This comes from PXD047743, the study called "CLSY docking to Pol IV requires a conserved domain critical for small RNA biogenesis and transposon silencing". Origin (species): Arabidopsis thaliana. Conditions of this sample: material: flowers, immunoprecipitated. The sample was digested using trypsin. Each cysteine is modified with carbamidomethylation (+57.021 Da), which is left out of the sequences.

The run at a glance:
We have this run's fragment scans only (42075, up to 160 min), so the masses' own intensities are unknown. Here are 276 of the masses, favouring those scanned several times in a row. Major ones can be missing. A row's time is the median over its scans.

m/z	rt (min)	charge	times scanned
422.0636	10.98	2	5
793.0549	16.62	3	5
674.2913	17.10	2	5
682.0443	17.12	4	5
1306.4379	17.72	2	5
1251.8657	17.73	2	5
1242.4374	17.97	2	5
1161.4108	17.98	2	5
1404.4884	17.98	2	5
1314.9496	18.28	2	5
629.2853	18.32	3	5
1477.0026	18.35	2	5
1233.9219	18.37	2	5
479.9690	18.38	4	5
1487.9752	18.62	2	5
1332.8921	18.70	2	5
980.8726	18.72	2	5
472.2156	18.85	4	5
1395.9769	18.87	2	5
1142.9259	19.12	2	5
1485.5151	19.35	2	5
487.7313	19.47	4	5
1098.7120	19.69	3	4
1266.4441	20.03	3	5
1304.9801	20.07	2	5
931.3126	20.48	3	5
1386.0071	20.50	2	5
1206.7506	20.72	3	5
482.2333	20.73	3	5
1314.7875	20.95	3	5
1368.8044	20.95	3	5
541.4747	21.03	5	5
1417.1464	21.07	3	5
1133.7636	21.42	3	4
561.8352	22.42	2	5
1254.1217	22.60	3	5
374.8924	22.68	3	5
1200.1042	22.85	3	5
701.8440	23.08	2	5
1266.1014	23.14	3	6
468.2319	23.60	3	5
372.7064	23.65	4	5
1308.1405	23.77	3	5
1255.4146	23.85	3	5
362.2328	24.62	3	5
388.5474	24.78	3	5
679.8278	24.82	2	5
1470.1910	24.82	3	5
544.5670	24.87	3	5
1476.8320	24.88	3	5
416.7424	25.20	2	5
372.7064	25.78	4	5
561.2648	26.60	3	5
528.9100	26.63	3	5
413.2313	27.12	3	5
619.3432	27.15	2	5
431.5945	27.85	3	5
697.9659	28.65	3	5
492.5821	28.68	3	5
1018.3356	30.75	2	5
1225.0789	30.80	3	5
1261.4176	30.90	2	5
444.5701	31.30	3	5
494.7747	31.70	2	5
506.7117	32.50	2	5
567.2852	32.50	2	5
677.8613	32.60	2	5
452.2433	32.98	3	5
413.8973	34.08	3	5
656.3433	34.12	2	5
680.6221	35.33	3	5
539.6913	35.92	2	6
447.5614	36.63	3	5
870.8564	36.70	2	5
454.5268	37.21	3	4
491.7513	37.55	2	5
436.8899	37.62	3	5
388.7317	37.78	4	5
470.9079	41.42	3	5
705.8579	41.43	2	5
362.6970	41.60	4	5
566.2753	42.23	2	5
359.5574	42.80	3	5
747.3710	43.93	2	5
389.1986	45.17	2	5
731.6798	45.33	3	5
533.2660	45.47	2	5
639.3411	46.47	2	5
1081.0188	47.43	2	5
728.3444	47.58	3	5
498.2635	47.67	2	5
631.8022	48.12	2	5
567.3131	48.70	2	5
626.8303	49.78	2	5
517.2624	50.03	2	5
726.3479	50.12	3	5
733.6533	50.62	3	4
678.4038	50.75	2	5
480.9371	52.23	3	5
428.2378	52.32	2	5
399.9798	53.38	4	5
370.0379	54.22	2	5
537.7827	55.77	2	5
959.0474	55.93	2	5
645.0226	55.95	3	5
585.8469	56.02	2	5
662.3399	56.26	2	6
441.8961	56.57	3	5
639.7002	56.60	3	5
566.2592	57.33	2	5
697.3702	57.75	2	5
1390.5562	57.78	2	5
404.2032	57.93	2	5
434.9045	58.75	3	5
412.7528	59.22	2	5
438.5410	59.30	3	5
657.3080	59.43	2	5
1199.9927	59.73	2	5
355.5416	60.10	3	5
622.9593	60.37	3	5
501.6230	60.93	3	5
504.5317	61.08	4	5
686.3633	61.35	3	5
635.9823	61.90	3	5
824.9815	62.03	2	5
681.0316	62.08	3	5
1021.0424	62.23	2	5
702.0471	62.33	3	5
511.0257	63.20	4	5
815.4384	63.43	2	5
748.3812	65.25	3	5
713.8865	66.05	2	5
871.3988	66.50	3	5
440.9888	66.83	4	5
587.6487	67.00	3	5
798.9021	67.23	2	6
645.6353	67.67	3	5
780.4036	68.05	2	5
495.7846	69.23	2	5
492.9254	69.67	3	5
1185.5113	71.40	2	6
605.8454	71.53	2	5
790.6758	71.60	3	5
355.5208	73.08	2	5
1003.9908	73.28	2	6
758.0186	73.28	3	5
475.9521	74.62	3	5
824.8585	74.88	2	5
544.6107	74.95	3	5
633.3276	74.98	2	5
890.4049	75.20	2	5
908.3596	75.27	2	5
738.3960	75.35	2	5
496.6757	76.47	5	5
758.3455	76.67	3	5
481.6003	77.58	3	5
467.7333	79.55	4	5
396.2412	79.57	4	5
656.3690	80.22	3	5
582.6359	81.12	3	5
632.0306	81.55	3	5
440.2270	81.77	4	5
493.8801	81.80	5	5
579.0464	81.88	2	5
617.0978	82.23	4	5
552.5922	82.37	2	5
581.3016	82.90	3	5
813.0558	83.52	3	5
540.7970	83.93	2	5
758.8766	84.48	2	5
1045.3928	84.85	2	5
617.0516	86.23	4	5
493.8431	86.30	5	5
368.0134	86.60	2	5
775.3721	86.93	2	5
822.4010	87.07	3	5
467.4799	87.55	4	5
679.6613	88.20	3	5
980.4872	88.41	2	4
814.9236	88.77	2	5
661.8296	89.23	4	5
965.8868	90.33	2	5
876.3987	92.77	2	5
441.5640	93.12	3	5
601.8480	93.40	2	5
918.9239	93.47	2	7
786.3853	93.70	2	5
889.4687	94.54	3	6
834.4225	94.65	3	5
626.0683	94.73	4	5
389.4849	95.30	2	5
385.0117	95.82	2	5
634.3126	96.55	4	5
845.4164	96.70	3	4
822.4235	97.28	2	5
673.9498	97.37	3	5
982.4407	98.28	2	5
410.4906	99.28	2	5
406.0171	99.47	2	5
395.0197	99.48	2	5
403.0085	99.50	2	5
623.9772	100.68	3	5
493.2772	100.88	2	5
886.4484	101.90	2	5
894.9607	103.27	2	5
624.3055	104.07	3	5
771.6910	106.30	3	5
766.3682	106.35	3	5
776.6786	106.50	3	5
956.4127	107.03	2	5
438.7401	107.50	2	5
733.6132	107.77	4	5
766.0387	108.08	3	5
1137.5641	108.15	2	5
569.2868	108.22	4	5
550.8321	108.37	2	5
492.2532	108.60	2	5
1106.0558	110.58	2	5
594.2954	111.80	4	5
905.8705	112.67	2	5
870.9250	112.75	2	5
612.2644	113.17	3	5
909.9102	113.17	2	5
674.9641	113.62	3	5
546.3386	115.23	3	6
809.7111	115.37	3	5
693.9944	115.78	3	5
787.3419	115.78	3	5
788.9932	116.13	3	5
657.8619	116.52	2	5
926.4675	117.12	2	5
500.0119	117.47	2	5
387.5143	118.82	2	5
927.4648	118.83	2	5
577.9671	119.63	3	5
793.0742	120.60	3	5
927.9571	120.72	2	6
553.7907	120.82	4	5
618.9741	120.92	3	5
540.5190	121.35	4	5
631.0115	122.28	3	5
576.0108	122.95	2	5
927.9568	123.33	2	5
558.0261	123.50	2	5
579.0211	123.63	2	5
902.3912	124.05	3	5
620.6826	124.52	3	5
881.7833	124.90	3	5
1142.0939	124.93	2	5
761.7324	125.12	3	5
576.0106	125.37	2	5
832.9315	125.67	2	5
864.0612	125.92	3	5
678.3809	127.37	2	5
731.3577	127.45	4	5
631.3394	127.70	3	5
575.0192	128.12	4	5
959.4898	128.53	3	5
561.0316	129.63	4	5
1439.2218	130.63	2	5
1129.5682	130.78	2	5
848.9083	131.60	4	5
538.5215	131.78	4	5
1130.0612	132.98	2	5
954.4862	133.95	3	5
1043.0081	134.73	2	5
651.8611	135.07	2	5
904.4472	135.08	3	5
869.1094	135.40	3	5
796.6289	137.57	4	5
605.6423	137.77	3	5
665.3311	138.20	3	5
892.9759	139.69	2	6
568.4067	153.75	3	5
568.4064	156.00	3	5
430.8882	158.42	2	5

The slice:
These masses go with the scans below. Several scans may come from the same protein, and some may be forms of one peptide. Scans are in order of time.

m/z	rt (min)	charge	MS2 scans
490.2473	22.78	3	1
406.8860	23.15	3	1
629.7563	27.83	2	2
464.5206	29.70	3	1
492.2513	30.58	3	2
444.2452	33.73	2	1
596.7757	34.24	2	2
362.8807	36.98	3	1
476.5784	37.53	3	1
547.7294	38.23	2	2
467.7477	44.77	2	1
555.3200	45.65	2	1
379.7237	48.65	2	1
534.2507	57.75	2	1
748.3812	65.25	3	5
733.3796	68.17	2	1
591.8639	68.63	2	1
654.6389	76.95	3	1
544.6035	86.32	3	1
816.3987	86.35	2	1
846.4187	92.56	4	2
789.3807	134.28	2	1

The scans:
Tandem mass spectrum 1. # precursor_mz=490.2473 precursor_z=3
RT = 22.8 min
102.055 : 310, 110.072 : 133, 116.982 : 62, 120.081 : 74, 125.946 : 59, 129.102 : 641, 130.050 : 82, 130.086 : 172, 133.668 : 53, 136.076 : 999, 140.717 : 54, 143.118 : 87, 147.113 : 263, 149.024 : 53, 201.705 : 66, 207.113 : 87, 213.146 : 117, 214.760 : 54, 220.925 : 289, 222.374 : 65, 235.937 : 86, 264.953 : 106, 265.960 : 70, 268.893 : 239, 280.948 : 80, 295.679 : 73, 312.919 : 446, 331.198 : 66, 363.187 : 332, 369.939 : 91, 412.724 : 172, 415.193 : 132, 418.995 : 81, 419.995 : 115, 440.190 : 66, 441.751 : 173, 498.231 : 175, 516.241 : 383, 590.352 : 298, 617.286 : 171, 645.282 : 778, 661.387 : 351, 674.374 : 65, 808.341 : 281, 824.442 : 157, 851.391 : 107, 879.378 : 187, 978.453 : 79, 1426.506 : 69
ID: REETEYAVKSEK (0.99)
Annotated peaks: immonium E at 102.055 | y(1)-H2O at 129.102 | y(1)-NH3 at 130.086 | immonium Y at 136.076 | y(1) at 147.113 | y(5) 2+ at 295.679 | y(6) 2+ at 331.198 | y(3) at 363.187 | y(7) 2+ at 412.724 | b(3) at 415.193 | b(7) 2+ at 440.190 | b(4)-H2O at 498.231 | b(4) at 516.241 | y(5) at 590.352 | a(5) at 617.286 | b(5) at 645.282 | y(6) at 661.387 | b(6) at 808.341 | y(7) at 824.442 | a(7) at 851.391 | b(7) at 879.378 | b(8) at 978.453

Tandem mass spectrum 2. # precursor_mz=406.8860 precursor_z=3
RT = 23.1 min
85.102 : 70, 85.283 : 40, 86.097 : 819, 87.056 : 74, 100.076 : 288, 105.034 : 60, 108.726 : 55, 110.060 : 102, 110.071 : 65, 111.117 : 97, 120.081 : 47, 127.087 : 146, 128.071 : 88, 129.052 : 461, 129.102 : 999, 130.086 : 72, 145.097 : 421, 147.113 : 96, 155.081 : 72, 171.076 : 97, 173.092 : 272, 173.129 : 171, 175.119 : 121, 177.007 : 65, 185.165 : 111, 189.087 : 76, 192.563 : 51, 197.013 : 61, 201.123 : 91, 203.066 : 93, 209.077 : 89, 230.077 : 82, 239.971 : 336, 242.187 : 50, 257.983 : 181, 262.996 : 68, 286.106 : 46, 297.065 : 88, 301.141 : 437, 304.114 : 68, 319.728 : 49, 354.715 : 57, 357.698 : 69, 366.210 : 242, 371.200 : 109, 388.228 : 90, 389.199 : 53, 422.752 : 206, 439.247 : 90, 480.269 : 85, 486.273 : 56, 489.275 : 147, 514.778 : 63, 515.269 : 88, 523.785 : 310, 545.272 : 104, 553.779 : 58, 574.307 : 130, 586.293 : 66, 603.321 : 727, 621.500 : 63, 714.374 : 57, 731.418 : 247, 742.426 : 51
ID: ATSDLKNTNVR (0.99)
Annotated peaks: immonium L/I at 86.097 | immonium N at 87.056 | a(2) at 145.097 | b(2)-H2O at 155.081 | int(TS-H2O) at 171.076 | b(2) at 173.092 | y(1) at 175.119 | int(TS) at 189.087 | int(SD) at 203.066 | int(LK) at 242.187 | int(TSD-H2O) at 286.106 | int(TSD) at 304.114 | y(6)-NH3 2+ at 357.698 | y(6) 2+ at 366.210 | y(3)-NH3 at 371.200 | y(3) at 388.228 | y(7) 2+ at 422.752 | y(8) 2+ at 480.269 | y(4) at 489.275 | y(9)-H2O 2+ at 514.778 | y(9)-NH3 2+ at 515.269 | y(9) 2+ at 523.785 | y(10) 2+ at 574.307 | y(5)-NH3 at 586.293 | y(5) at 603.321 | y(6) at 731.418

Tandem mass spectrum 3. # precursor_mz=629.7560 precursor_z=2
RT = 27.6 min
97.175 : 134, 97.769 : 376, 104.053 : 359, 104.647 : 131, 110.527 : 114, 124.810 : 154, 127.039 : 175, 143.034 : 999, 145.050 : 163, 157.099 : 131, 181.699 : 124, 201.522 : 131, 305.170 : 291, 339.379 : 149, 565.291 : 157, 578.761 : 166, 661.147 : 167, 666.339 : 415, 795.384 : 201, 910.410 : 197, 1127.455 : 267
ID: MGCDETSTTTR (0.99)
Annotated peaks: immonium M at 104.053 | y(5) at 565.291 | y(6) at 666.339 | y(7) at 795.384 | y(8) at 910.410 | y(10) at 1127.455

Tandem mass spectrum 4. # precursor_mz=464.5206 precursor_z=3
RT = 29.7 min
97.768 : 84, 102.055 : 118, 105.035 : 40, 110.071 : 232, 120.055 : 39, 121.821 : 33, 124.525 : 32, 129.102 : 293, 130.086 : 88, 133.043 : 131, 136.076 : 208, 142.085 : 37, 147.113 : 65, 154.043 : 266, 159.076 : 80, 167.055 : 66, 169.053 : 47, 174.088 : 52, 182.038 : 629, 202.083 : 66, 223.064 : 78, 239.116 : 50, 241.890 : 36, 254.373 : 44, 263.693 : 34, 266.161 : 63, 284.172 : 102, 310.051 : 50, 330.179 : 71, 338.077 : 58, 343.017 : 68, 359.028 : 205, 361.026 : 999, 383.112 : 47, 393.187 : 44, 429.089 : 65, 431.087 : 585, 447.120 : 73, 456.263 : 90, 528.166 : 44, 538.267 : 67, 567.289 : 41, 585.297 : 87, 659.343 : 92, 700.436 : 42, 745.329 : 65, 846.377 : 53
ID: unassigned

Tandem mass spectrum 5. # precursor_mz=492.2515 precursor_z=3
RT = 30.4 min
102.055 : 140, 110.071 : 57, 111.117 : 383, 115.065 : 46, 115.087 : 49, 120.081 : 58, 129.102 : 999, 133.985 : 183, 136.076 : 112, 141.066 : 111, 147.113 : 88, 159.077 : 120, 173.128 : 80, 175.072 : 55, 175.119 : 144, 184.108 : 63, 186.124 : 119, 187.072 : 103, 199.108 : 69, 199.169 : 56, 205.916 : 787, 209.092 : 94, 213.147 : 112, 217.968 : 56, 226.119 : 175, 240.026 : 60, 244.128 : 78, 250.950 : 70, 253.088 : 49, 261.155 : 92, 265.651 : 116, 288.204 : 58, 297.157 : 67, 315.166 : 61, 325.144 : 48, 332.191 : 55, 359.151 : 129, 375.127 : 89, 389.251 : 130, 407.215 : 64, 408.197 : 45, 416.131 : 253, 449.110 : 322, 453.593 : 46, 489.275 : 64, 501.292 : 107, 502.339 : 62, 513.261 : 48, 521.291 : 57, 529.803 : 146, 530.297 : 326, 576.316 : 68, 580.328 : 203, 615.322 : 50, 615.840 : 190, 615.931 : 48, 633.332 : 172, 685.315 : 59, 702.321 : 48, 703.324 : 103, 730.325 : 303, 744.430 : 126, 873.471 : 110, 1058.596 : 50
ID: GEDTKATIEPTANK (0.99)
Annotated peaks: immonium E at 102.055 | y(1)-H2O at 129.102 | y(1) at 147.113 | a(2) at 159.077 | b(2) at 187.072 | y(2)-NH3 at 244.128 | y(2) at 261.155 | y(5) 2+ at 265.651 | y(3)-NH3 at 315.166 | y(3) at 332.191 | y(5)-NH3 at 513.261 | y(5) at 530.297 | b(7)-H2O at 685.315 | b(7) at 703.324 | y(8) at 873.471

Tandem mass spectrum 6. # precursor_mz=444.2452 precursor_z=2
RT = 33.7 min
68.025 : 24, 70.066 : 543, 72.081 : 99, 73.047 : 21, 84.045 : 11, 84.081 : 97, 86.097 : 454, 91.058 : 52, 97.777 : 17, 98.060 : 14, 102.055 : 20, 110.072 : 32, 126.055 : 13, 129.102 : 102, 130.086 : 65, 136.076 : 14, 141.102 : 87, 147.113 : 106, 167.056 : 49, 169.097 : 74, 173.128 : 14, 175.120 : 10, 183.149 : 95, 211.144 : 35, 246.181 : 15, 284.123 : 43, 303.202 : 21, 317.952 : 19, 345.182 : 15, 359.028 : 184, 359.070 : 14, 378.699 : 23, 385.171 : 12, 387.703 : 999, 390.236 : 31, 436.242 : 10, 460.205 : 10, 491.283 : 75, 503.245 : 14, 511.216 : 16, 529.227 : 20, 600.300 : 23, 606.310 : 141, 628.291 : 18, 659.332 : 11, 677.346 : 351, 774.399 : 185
ID: LPADTSGVK (0.99)
Annotated peaks: immonium P at 70.066 | immonium V at 72.081 | immonium K-NH3 at 84.081 | immonium L/I at 86.097 | y(1)-H2O at 129.102 | y(1)-NH3 at 130.086 | int(PA-CO) at 141.102 | y(1) at 147.113 | int(PA) at 169.097 | a(2) at 183.149 | b(2) at 211.144 | y(2) at 246.181 | int(PAD) at 284.123 | y(3) at 303.202 | y(8)-H2O 2+ at 378.699 | int(PADT) at 385.171 | y(8) 2+ at 387.703 | y(4) at 390.236 | y(5) at 491.283 | int(PADTSG) at 529.227 | y(6) at 606.310 | y(7)-H2O at 659.332 | y(7) at 677.346 | y(8) at 774.399

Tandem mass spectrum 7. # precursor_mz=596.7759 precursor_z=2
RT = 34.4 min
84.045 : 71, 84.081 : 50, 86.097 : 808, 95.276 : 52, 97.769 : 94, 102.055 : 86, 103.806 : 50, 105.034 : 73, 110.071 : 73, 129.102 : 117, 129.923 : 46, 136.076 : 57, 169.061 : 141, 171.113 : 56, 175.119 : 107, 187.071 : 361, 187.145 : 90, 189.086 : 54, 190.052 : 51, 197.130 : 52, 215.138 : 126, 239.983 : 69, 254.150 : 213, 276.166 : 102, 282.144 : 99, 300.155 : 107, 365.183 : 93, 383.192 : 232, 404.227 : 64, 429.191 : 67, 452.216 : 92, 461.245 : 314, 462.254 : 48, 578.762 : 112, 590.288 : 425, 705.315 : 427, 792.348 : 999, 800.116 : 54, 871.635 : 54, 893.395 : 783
ID: EGLTSDEGQTR (0.99)
Annotated peaks: immonium E-H2O at 84.045 | immonium L/I at 86.097 | a(1) at 102.055 | b(2)-H2O at 169.061 | int(GL) at 171.113 | y(1) at 175.119 | b(2) at 187.071 | int(LT-CO) at 187.145 | int(TS) at 189.086 | int(LT-H2O) at 197.130 | int(LT) at 215.138 | y(2) at 276.166 | b(3)-H2O at 282.144 | b(3) at 300.155 | b(4)-H2O at 383.192 | y(3) at 404.227 | y(4) at 461.245 | y(5) at 590.288 | y(6) at 705.315 | y(7) at 792.348 | y(8) at 893.395

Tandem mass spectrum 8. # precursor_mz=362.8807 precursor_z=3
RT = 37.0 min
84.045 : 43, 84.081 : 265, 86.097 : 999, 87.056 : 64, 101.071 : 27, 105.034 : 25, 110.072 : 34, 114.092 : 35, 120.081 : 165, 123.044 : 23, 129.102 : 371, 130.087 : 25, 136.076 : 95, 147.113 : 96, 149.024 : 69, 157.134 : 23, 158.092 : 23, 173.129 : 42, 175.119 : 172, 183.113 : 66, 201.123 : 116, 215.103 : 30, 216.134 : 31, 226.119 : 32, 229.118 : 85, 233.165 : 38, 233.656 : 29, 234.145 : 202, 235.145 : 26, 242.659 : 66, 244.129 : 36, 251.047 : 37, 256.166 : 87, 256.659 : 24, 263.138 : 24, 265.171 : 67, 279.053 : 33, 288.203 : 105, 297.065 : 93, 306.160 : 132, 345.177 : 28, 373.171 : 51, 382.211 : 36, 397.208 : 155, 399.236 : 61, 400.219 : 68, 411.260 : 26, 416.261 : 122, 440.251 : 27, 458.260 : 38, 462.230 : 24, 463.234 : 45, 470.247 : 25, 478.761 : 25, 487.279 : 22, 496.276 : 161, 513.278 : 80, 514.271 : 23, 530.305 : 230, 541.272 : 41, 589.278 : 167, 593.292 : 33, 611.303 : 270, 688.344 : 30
ID: LKDTVNQLR (0.99)
Annotated peaks: immonium Q-NH3 at 84.045 | immonium K-NH3 at 84.081 | immonium L/I at 86.097 | immonium N at 87.056 | immonium Q at 101.071 | y(1)-NH3 at 158.092 | y(1) at 175.119 | y(2) at 288.203 | int(KDT) at 345.177 | y(3)-NH3 at 399.236 | b(7) 2+ at 400.219 | y(3) at 416.261 | b(4)-H2O at 440.251 | b(4) at 458.260 | y(8)-NH3 2+ at 478.761 | y(8) 2+ at 487.279 | y(4)-NH3 at 513.278 | y(4) at 530.305

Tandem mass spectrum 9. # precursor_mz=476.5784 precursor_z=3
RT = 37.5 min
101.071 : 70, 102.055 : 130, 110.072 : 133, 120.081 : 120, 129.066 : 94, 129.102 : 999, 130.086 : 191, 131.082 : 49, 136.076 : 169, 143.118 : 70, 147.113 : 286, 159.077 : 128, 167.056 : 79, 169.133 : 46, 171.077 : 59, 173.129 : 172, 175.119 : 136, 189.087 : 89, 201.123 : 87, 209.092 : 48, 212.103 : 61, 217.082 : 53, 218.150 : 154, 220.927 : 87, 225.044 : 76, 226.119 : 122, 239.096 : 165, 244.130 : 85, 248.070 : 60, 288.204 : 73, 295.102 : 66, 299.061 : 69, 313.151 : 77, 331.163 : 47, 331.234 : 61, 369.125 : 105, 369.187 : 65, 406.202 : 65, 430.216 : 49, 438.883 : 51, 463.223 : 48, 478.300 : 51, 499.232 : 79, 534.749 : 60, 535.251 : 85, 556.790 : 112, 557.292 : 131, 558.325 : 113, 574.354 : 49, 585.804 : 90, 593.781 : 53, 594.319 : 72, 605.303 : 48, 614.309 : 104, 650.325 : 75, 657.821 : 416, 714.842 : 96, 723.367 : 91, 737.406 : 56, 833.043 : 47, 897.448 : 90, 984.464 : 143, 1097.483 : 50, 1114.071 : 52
ID: LSDKSCYDKIAK (0.99)
Annotated peaks: y(1)-H2O at 129.102 | y(1)-NH3 at 130.086 | immonium Y at 136.076 | y(1) at 147.113 | a(2) at 173.129 | b(2) at 201.123 | y(2) at 218.150 | int(SDK-H2O) at 313.151 | int(SDK) at 331.163 | y(3) at 331.234 | y(11) 3+ at 438.883 | y(9) 2+ at 556.790 | y(9) 2+ iso1 at 557.292 | y(5) at 574.354 | y(10)-H2O 2+ at 605.303 | y(10) 2+ at 614.309 | y(11) 2+ at 657.821 | y(7) at 897.448 | b(9) at 1097.483

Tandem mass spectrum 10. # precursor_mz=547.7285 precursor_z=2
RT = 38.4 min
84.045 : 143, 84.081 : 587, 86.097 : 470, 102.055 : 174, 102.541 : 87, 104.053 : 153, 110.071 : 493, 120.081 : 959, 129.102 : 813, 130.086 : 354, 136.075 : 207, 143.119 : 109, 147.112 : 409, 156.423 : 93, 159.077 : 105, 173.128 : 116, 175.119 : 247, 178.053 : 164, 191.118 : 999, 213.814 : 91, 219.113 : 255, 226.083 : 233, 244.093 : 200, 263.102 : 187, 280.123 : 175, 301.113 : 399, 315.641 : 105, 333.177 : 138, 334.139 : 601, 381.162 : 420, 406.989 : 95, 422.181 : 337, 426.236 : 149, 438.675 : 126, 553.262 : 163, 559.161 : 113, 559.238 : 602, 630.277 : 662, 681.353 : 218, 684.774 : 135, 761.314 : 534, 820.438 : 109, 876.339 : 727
ID: AFDMAHCSR (0.99)
Annotated peaks: immonium M at 104.053 | immonium H at 110.071 | immonium F at 120.081 | y(1) at 175.119 | a(2) at 191.118 | b(2) at 219.113 | int(FD) at 263.102 | y(4) 2+ at 280.123 | y(5) 2+ at 315.641 | b(3) at 334.139 | y(6) 2+ at 381.162 | y(3) at 422.181 | y(7) 2+ at 438.675 | y(4) at 559.238 | y(5) at 630.277 | y(6) at 761.314 | y(7) at 876.339

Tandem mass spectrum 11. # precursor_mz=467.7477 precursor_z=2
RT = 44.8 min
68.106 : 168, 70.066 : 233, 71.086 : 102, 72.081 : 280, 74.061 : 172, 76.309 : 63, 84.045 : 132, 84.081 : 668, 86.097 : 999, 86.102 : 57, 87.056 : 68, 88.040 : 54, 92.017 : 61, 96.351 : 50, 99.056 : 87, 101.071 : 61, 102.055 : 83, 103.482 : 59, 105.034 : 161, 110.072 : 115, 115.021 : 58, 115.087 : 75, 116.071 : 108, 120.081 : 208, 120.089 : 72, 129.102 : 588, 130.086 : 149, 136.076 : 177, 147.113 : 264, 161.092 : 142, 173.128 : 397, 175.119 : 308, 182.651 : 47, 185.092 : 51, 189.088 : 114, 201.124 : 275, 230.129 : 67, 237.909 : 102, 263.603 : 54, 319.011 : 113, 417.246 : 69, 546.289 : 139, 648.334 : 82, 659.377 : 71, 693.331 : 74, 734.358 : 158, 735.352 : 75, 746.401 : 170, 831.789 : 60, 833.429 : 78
ID: TSSIEIER (0.99)
Annotated peaks: a(1) at 74.061 | immonium E-H2O at 84.045 | immonium L/I at 86.097 | immonium E at 102.055 | a(2) at 161.092 | y(1) at 175.119 | b(2) at 189.088 | y(3) at 417.246 | y(4) at 546.289 | y(5) at 659.377 | y(6) at 746.401 | y(7) at 833.429

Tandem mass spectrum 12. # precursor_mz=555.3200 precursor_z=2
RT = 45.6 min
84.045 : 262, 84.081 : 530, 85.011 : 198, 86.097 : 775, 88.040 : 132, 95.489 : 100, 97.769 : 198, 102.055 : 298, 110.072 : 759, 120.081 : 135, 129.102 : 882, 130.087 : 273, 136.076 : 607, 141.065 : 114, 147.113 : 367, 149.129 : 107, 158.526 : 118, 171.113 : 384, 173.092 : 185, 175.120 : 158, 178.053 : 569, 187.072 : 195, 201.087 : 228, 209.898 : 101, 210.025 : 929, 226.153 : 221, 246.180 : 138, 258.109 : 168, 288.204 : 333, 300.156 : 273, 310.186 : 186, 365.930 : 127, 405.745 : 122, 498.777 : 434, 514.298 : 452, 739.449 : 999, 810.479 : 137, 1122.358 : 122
ID: LGEAPKPELR (0.99)
Annotated peaks: immonium E-H2O at 84.045 | immonium K-NH3 at 84.081 | immonium L/I at 86.097 | immonium E at 102.055 | b(2) at 171.113 | y(1) at 175.120 | int(GEA) at 258.109 | y(2) at 288.204 | b(3) at 300.156 | y(7) 2+ at 405.745 | y(9) 2+ at 498.777 | y(4) at 514.298 | y(6) at 739.449 | y(7) at 810.479

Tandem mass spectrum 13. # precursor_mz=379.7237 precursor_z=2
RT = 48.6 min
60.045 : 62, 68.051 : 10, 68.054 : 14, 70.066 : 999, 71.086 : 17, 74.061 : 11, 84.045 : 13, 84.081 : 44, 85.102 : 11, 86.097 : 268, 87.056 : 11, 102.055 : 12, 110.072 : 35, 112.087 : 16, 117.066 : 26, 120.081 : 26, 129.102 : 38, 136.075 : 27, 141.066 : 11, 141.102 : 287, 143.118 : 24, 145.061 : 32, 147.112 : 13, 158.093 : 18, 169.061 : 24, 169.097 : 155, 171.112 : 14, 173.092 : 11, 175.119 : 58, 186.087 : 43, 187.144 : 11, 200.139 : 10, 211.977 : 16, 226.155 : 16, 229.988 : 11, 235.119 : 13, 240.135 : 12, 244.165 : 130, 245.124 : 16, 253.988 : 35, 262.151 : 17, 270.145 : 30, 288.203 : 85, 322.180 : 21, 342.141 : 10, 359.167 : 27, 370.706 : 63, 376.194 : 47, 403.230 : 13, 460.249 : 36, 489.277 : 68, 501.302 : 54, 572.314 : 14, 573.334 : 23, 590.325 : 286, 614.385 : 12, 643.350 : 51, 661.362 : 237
ID: SGLGSIPK (0.98)
Annotated peaks: a(1) at 60.045 | immonium P at 70.066 | immonium K-NH3 at 84.081 | immonium L/I at 86.097 | a(2) at 117.066 | y(1)-H2O at 129.102 | int(GL-CO) at 143.118 | b(2) at 145.061 | y(1) at 147.112 | int(GL) at 171.112 | y(2)-H2O at 226.155 | b(3)-H2O at 240.135 | y(2) at 244.165 | y(5) at 501.302 | y(6) at 614.385

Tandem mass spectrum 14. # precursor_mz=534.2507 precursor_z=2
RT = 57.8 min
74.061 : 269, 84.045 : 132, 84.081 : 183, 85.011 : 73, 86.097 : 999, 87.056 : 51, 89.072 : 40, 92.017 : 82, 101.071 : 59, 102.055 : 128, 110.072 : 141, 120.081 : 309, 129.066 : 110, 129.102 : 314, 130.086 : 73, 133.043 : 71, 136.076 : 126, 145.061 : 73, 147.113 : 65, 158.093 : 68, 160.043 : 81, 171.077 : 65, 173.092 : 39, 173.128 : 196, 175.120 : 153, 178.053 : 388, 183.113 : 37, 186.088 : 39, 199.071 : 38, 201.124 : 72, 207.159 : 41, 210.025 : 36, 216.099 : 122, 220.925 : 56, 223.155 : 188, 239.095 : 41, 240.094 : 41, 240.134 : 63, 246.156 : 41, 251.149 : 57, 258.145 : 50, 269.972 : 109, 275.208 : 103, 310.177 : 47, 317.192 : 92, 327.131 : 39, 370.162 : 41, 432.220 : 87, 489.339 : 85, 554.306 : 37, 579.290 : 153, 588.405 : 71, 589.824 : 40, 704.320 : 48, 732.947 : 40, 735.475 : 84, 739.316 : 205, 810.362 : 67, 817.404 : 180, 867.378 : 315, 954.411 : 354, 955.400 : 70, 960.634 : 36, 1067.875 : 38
ID: ISGACFDAAR (0.99)
Annotated peaks: immonium L/I at 86.097 | int(GA-CO) at 101.071 | immonium F at 120.081 | int(GA) at 129.066 | immonium C(cam) at 133.043 | int(SG) at 145.061 | y(1)-NH3 at 158.093 | a(2) at 173.128 | y(1) at 175.120 | b(2)-H2O at 183.113 | b(2) at 201.124 | int(SGA) at 216.099 | b(3)-H2O at 240.134 | y(2) at 246.156 | b(3) at 258.145 | y(3) at 317.192 | y(6) 2+ at 370.162 | y(4) at 432.220 | y(5) at 579.290 | y(6) at 739.316 | y(7) at 810.362 | y(8) at 867.378 | y(9) at 954.411

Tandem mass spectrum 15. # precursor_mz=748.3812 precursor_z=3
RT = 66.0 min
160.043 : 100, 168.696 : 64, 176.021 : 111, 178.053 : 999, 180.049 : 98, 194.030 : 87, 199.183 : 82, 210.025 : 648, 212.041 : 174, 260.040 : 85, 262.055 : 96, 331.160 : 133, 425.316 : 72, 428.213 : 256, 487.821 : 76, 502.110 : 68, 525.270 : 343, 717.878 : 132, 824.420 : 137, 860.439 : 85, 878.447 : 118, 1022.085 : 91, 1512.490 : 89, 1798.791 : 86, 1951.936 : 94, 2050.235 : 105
ID: LIHDAEQAKPSTAAVDAPPPTN (0.60)
Annotated peaks: a(2) at 199.183 | y(3) at 331.160 | y(4) at 428.213 | y(5) at 525.270 | b(16) 2+ at 824.420 | b(8) at 878.447

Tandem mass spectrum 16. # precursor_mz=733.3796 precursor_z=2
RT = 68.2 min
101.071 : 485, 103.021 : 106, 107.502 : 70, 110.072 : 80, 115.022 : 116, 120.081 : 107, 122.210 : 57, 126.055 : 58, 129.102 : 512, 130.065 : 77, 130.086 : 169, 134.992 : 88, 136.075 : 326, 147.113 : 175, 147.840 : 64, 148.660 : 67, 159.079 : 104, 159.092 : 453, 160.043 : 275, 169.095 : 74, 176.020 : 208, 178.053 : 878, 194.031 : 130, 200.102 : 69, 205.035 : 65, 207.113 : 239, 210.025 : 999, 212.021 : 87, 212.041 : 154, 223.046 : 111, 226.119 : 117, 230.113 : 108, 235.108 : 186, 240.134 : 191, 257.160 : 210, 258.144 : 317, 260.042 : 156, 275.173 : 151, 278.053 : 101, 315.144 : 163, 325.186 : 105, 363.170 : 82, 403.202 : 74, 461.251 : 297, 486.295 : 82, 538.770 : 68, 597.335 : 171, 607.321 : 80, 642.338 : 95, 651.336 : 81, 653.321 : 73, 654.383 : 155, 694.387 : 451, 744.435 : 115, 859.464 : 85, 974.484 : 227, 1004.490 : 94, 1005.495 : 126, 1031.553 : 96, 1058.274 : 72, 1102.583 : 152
ID: YAQKDDIAVWQK as its M+1 isotope (0.99)
Annotated peaks: immonium Q at 101.071 | y(1)-H2O at 129.102 | y(1)-NH3 at 130.086 | immonium Y at 136.075 | y(1) at 147.113 | immonium W at 159.092 | a(2) at 207.113 | b(2) at 235.108 | y(2)-H2O at 257.160 | y(2)-NH3 at 258.144 | y(2) at 275.173 | b(3) at 363.170 | y(3) at 461.251 | y(10)-NH3 2+ at 607.321 | y(11)-H2O 2+ at 642.338 | y(11) 2+ at 651.336 | y(6) at 744.435 | y(7) at 859.464 | y(8) at 974.484 | b(9) at 1004.490 | b(9) iso1 at 1005.495 | y(9) at 1102.583

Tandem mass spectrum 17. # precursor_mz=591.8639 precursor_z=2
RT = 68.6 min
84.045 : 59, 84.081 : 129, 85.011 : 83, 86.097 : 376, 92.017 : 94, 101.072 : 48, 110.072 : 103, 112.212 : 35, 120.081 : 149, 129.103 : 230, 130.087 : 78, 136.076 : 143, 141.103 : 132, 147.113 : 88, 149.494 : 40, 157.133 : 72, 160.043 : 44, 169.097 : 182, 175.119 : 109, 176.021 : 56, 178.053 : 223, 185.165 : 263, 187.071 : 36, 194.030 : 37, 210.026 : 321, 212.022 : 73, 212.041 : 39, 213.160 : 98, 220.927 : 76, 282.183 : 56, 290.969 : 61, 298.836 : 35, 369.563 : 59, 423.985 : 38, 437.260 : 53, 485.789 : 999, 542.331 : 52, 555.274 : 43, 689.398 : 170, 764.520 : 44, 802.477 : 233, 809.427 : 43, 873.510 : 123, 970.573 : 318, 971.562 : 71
ID: VLPALGTDKIR (0.99)
Annotated peaks: immonium K-NH3 at 84.081 | immonium L/I at 86.097 | int(PA-CO) at 141.103 | int(PA) at 169.097 | y(1) at 175.119 | a(2) at 185.165 | b(2) at 213.160 | int(LPA) at 282.183 | y(8) 2+ at 437.260 | y(9) 2+ at 485.789 | y(10) 2+ at 542.331 | y(6) at 689.398 | y(7) at 802.477 | y(8) at 873.510 | y(9) at 970.573

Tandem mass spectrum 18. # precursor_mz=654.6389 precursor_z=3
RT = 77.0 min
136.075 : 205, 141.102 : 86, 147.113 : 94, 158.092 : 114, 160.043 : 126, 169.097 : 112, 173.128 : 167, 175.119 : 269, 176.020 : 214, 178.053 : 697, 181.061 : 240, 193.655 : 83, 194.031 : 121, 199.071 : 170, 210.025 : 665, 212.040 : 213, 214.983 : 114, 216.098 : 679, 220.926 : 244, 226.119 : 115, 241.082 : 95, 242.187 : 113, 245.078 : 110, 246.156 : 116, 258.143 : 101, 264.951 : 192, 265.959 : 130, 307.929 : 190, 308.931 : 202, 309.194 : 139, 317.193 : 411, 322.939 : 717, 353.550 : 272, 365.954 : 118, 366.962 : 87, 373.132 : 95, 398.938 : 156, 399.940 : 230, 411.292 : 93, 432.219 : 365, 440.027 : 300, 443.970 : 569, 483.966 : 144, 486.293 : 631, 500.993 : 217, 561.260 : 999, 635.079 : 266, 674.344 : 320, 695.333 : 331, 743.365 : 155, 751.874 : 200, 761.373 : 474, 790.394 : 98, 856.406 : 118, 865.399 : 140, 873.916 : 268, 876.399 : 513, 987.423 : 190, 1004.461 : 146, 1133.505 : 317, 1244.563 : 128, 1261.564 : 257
ID: SQEDLKQEQDSIEDAAR (0.99)
Annotated peaks: y(1)-NH3 at 158.092 | y(1) at 175.119 | b(2)-NH3 at 199.071 | b(2) at 216.098 | int(LK) at 242.187 | int(ED) at 245.078 | y(2) at 246.156 | y(3) at 317.193 | int(QED) at 373.132 | y(4) at 432.219 | y(5) at 561.260 | y(6) at 674.344 | y(12) 2+ at 695.333 | y(7)-H2O at 743.365 | y(13) 2+ at 751.874 | y(7) at 761.373 | y(15)-NH3 2+ at 865.399 | y(15) 2+ at 873.916 | y(8) at 876.399 | y(9) at 1004.461 | y(10) at 1133.505 | y(11) at 1261.564

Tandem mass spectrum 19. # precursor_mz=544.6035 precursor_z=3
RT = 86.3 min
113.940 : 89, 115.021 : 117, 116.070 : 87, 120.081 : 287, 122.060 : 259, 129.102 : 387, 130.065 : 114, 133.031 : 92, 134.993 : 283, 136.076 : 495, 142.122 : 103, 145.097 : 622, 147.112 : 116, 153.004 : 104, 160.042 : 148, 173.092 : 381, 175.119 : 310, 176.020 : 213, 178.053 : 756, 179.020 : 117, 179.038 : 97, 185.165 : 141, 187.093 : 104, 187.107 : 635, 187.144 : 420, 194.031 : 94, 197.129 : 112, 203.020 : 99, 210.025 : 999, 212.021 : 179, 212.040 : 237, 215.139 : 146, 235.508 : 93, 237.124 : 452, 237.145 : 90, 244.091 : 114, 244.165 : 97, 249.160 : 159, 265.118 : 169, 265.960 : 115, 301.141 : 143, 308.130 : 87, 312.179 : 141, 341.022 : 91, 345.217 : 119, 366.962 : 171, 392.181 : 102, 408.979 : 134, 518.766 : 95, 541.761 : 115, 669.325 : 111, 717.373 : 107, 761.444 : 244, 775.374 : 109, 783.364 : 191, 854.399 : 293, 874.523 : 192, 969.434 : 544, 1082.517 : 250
ID: TAITYIDANGNWHR (0.99)
Annotated peaks: immonium Y at 136.076 | a(2) at 145.097 | b(2) at 173.092 | y(1) at 175.119 | y(2) at 312.179 | y(6) 2+ at 392.181 | y(9) 2+ at 541.761 | y(5) at 669.325 | y(6) at 783.364 | y(7) at 854.399 | y(8) at 969.434 | y(9) at 1082.517

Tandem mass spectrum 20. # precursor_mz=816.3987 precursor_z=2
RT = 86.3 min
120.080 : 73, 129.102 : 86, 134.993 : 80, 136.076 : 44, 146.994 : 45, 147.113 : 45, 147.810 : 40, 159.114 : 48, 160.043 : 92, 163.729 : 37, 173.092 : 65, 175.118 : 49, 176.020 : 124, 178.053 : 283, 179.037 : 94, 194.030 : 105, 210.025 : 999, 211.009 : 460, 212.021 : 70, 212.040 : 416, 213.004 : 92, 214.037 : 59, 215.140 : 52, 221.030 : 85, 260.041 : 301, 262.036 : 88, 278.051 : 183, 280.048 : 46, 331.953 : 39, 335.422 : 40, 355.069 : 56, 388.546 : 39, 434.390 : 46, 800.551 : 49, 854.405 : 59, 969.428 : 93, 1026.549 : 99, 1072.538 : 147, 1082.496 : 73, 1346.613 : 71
The same neutral mass as scan 19, in a different charge state and at about the same time. The peaks in common include that scan's b(2), y(1), y(7), y(8) and y(9).
ID: TAITYIDANGNWHR (0.90)
Annotated peaks: immonium Y at 136.076 | b(2) at 173.092 | y(1) at 175.118 | y(7) at 854.405 | y(8) at 969.428 | y(9) at 1082.496 | y(11) at 1346.613

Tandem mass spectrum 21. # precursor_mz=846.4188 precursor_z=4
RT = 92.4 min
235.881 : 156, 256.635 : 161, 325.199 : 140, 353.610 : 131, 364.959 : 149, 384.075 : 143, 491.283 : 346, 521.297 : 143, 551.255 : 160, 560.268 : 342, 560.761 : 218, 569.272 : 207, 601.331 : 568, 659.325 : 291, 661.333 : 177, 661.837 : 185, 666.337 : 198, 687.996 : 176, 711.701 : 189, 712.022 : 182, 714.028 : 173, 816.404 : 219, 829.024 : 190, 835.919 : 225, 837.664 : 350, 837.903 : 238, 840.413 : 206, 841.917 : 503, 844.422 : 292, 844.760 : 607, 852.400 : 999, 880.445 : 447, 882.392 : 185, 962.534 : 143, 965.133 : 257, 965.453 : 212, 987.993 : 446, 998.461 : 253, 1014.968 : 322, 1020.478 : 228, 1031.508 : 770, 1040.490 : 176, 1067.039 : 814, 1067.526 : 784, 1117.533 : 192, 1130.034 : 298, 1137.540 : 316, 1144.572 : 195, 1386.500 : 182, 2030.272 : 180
ID: APRPWEDPSTLASSQKEDADSARLPADTSGVK (0.90)
Annotated peaks: b(3) at 325.199 | y(5) at 491.283 | b(10)-H2O 2+ at 560.268 | b(10)-NH3 2+ at 560.761 | b(10) 2+ at 569.272 | y(12) 2+ at 601.331 | b(12) 2+ at 661.333 | b(12) 2+ iso1 at 661.837 | int(PRPWE) at 666.337 | y(16) 2+ at 816.404 | prec-H2O 4+ at 841.917 | y(25) 3+ at 844.422 | y(25) 3+ iso1 at 844.760 | b(7) at 852.400 | y(17) 2+ at 880.445 | y(19) 2+ at 987.993 | y(20) 2+ at 1031.508 | y(21) 2+ at 1067.039 | b(10) at 1137.540

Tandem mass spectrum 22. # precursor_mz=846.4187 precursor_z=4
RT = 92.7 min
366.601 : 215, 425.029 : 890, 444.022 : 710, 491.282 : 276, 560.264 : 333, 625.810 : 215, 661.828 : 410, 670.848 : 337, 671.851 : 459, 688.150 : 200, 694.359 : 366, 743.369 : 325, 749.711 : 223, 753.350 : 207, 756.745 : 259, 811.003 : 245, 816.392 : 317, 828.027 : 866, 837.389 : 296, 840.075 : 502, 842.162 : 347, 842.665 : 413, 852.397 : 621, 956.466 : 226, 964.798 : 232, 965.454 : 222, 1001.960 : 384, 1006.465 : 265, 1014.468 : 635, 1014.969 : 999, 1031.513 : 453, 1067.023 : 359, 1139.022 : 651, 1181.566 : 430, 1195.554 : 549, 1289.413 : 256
Same precursor as scan 21 and at about the same time. Shared peaks include that scan's b(7), y(5), y(16) 2+, y(20) 2+ and y(21) 2+.
ID: APRPWEDPSTLASSQKEDADSARLPADTSGVK (0.60)
Annotated peaks: y(5) at 491.282 | b(10)-H2O 2+ at 560.264 | b(11) 2+ at 625.810 | y(14) 2+ at 694.359 | y(15)-NH3 2+ at 743.369 | y(16) 2+ at 816.392 | prec-NH3 4+ at 842.162 | b(7) at 852.397 | b(27) 3+ at 964.798 | y(20) 2+ at 1031.513 | y(21) 2+ at 1067.023

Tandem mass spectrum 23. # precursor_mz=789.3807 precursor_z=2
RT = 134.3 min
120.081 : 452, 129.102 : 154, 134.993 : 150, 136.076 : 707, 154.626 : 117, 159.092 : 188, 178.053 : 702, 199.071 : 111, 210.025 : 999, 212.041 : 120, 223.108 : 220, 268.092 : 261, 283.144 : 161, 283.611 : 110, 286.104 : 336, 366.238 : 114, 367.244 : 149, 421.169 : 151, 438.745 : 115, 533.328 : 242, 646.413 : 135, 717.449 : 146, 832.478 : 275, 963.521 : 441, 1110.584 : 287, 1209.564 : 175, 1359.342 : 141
ID: ESSYFMDAITTLAK as its M+1 isotope (0.90)
Annotated peaks: immonium F at 120.081 | y(1)-H2O at 129.102 | immonium Y at 136.076 | b(2)-H2O at 199.071 | b(3)-H2O at 286.104 | y(5) at 533.328 | y(6) at 646.413 | y(7) at 717.449 | y(8) at 832.478 | y(9) at 963.521 | y(10) at 1110.584

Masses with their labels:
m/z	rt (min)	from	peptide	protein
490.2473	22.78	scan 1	REETEYAVKSEK	At1g31850
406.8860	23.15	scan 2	ATSDLKNTNVR	SYP71 (or a close relative)
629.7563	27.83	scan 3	MGCDETSTTTR	At1g33170
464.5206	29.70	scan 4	unknown	-
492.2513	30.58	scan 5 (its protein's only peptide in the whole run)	GEDTKATIEPTANK	DEK3 (rests on one peptide)
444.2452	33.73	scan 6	LPADTSGVK	hypothetical protein (A0A384L4L6)
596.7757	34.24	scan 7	EGLTSDEGQTR	AHA9
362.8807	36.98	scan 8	LKDTVNQLR	SYP71
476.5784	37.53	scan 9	LSDKSCYDKIAK	At1g31850
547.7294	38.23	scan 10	AFDMAHCSR	At1g31850 (or a close relative)
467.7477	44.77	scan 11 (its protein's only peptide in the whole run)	TSSIEIER	AAE18 (rests on one peptide)
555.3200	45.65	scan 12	LGEAPKPELR	At4g20460
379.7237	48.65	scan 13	SGLGSIPK	At1g31850
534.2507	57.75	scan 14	ISGACFDAAR	At4g20460 (or a close relative)
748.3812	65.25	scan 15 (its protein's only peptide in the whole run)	LIHDAEQAKPSTAAVDAPPPTN (uncertain)	Uncharacterized protein At5g62750 (Q84W15), if the peptide is right (rests on one peptide)
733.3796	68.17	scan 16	YAQKDDIAVWQK as its M+1 isotope	At1g31850
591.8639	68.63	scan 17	VLPALGTDKIR	At1g31850
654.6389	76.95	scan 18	SQEDLKQEQDSIEDAAR	At1g33170
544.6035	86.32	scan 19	TAITYIDANGNWHR	AHA9
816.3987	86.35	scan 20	TAITYIDANGNWHR	AHA9
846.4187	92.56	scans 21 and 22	APRPWEDPSTLASSQKEDADSARLPADTSGVK	hypothetical protein (A0A384L4L6)
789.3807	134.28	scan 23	ESSYFMDAITTLAK as its M+1 isotope	At1g31850

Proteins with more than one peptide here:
- Scans 1, 9, 10, 13, 16, 17 and 23: 7 peptides of Probable methyltransferase PMT20 (At1g31850, Q9C6S7). These scans cover residues 262-270, 338-361, 398-405, 445-455, 555-568 and 576-587 of its 603 residues. 1 of the peptides could also come from a close relative.
- Scans 2 and 8: 2 peptides of Syntaxin-71 (SYP71, Q9SF29). These scans cover residues 220-239 of its 266 residues. 1 of the peptides could also come from a close relative.
- Scans 3 and 18: 2 peptides of Probable methyltransferase PMT18 (At1g33170, Q9C884). These scans cover residues 53-63 and 348-364 of its 639 residues.
- Scans 6 and 21: 2 peptides of hypothetical protein (At3g52220, A0A384L4L6). These scans cover residues 135-166 of its 237 residues. Scan 22 may belong here too.
- Scans 7, 19 and 20: 2 peptides of ATPase 9, plasma membrane-type (AHA9, Q42556). These scans cover residues 36-46 and 412-425 of its 954 residues.
- Scans 12 and 14: 2 peptides of Probable UDP-arabinose 4-epimerase 3 (At4g20460, Q9SUN3). These scans cover residues 258-267 and 272-281 of its 411 residues. 1 of the peptides could also come from a close relative.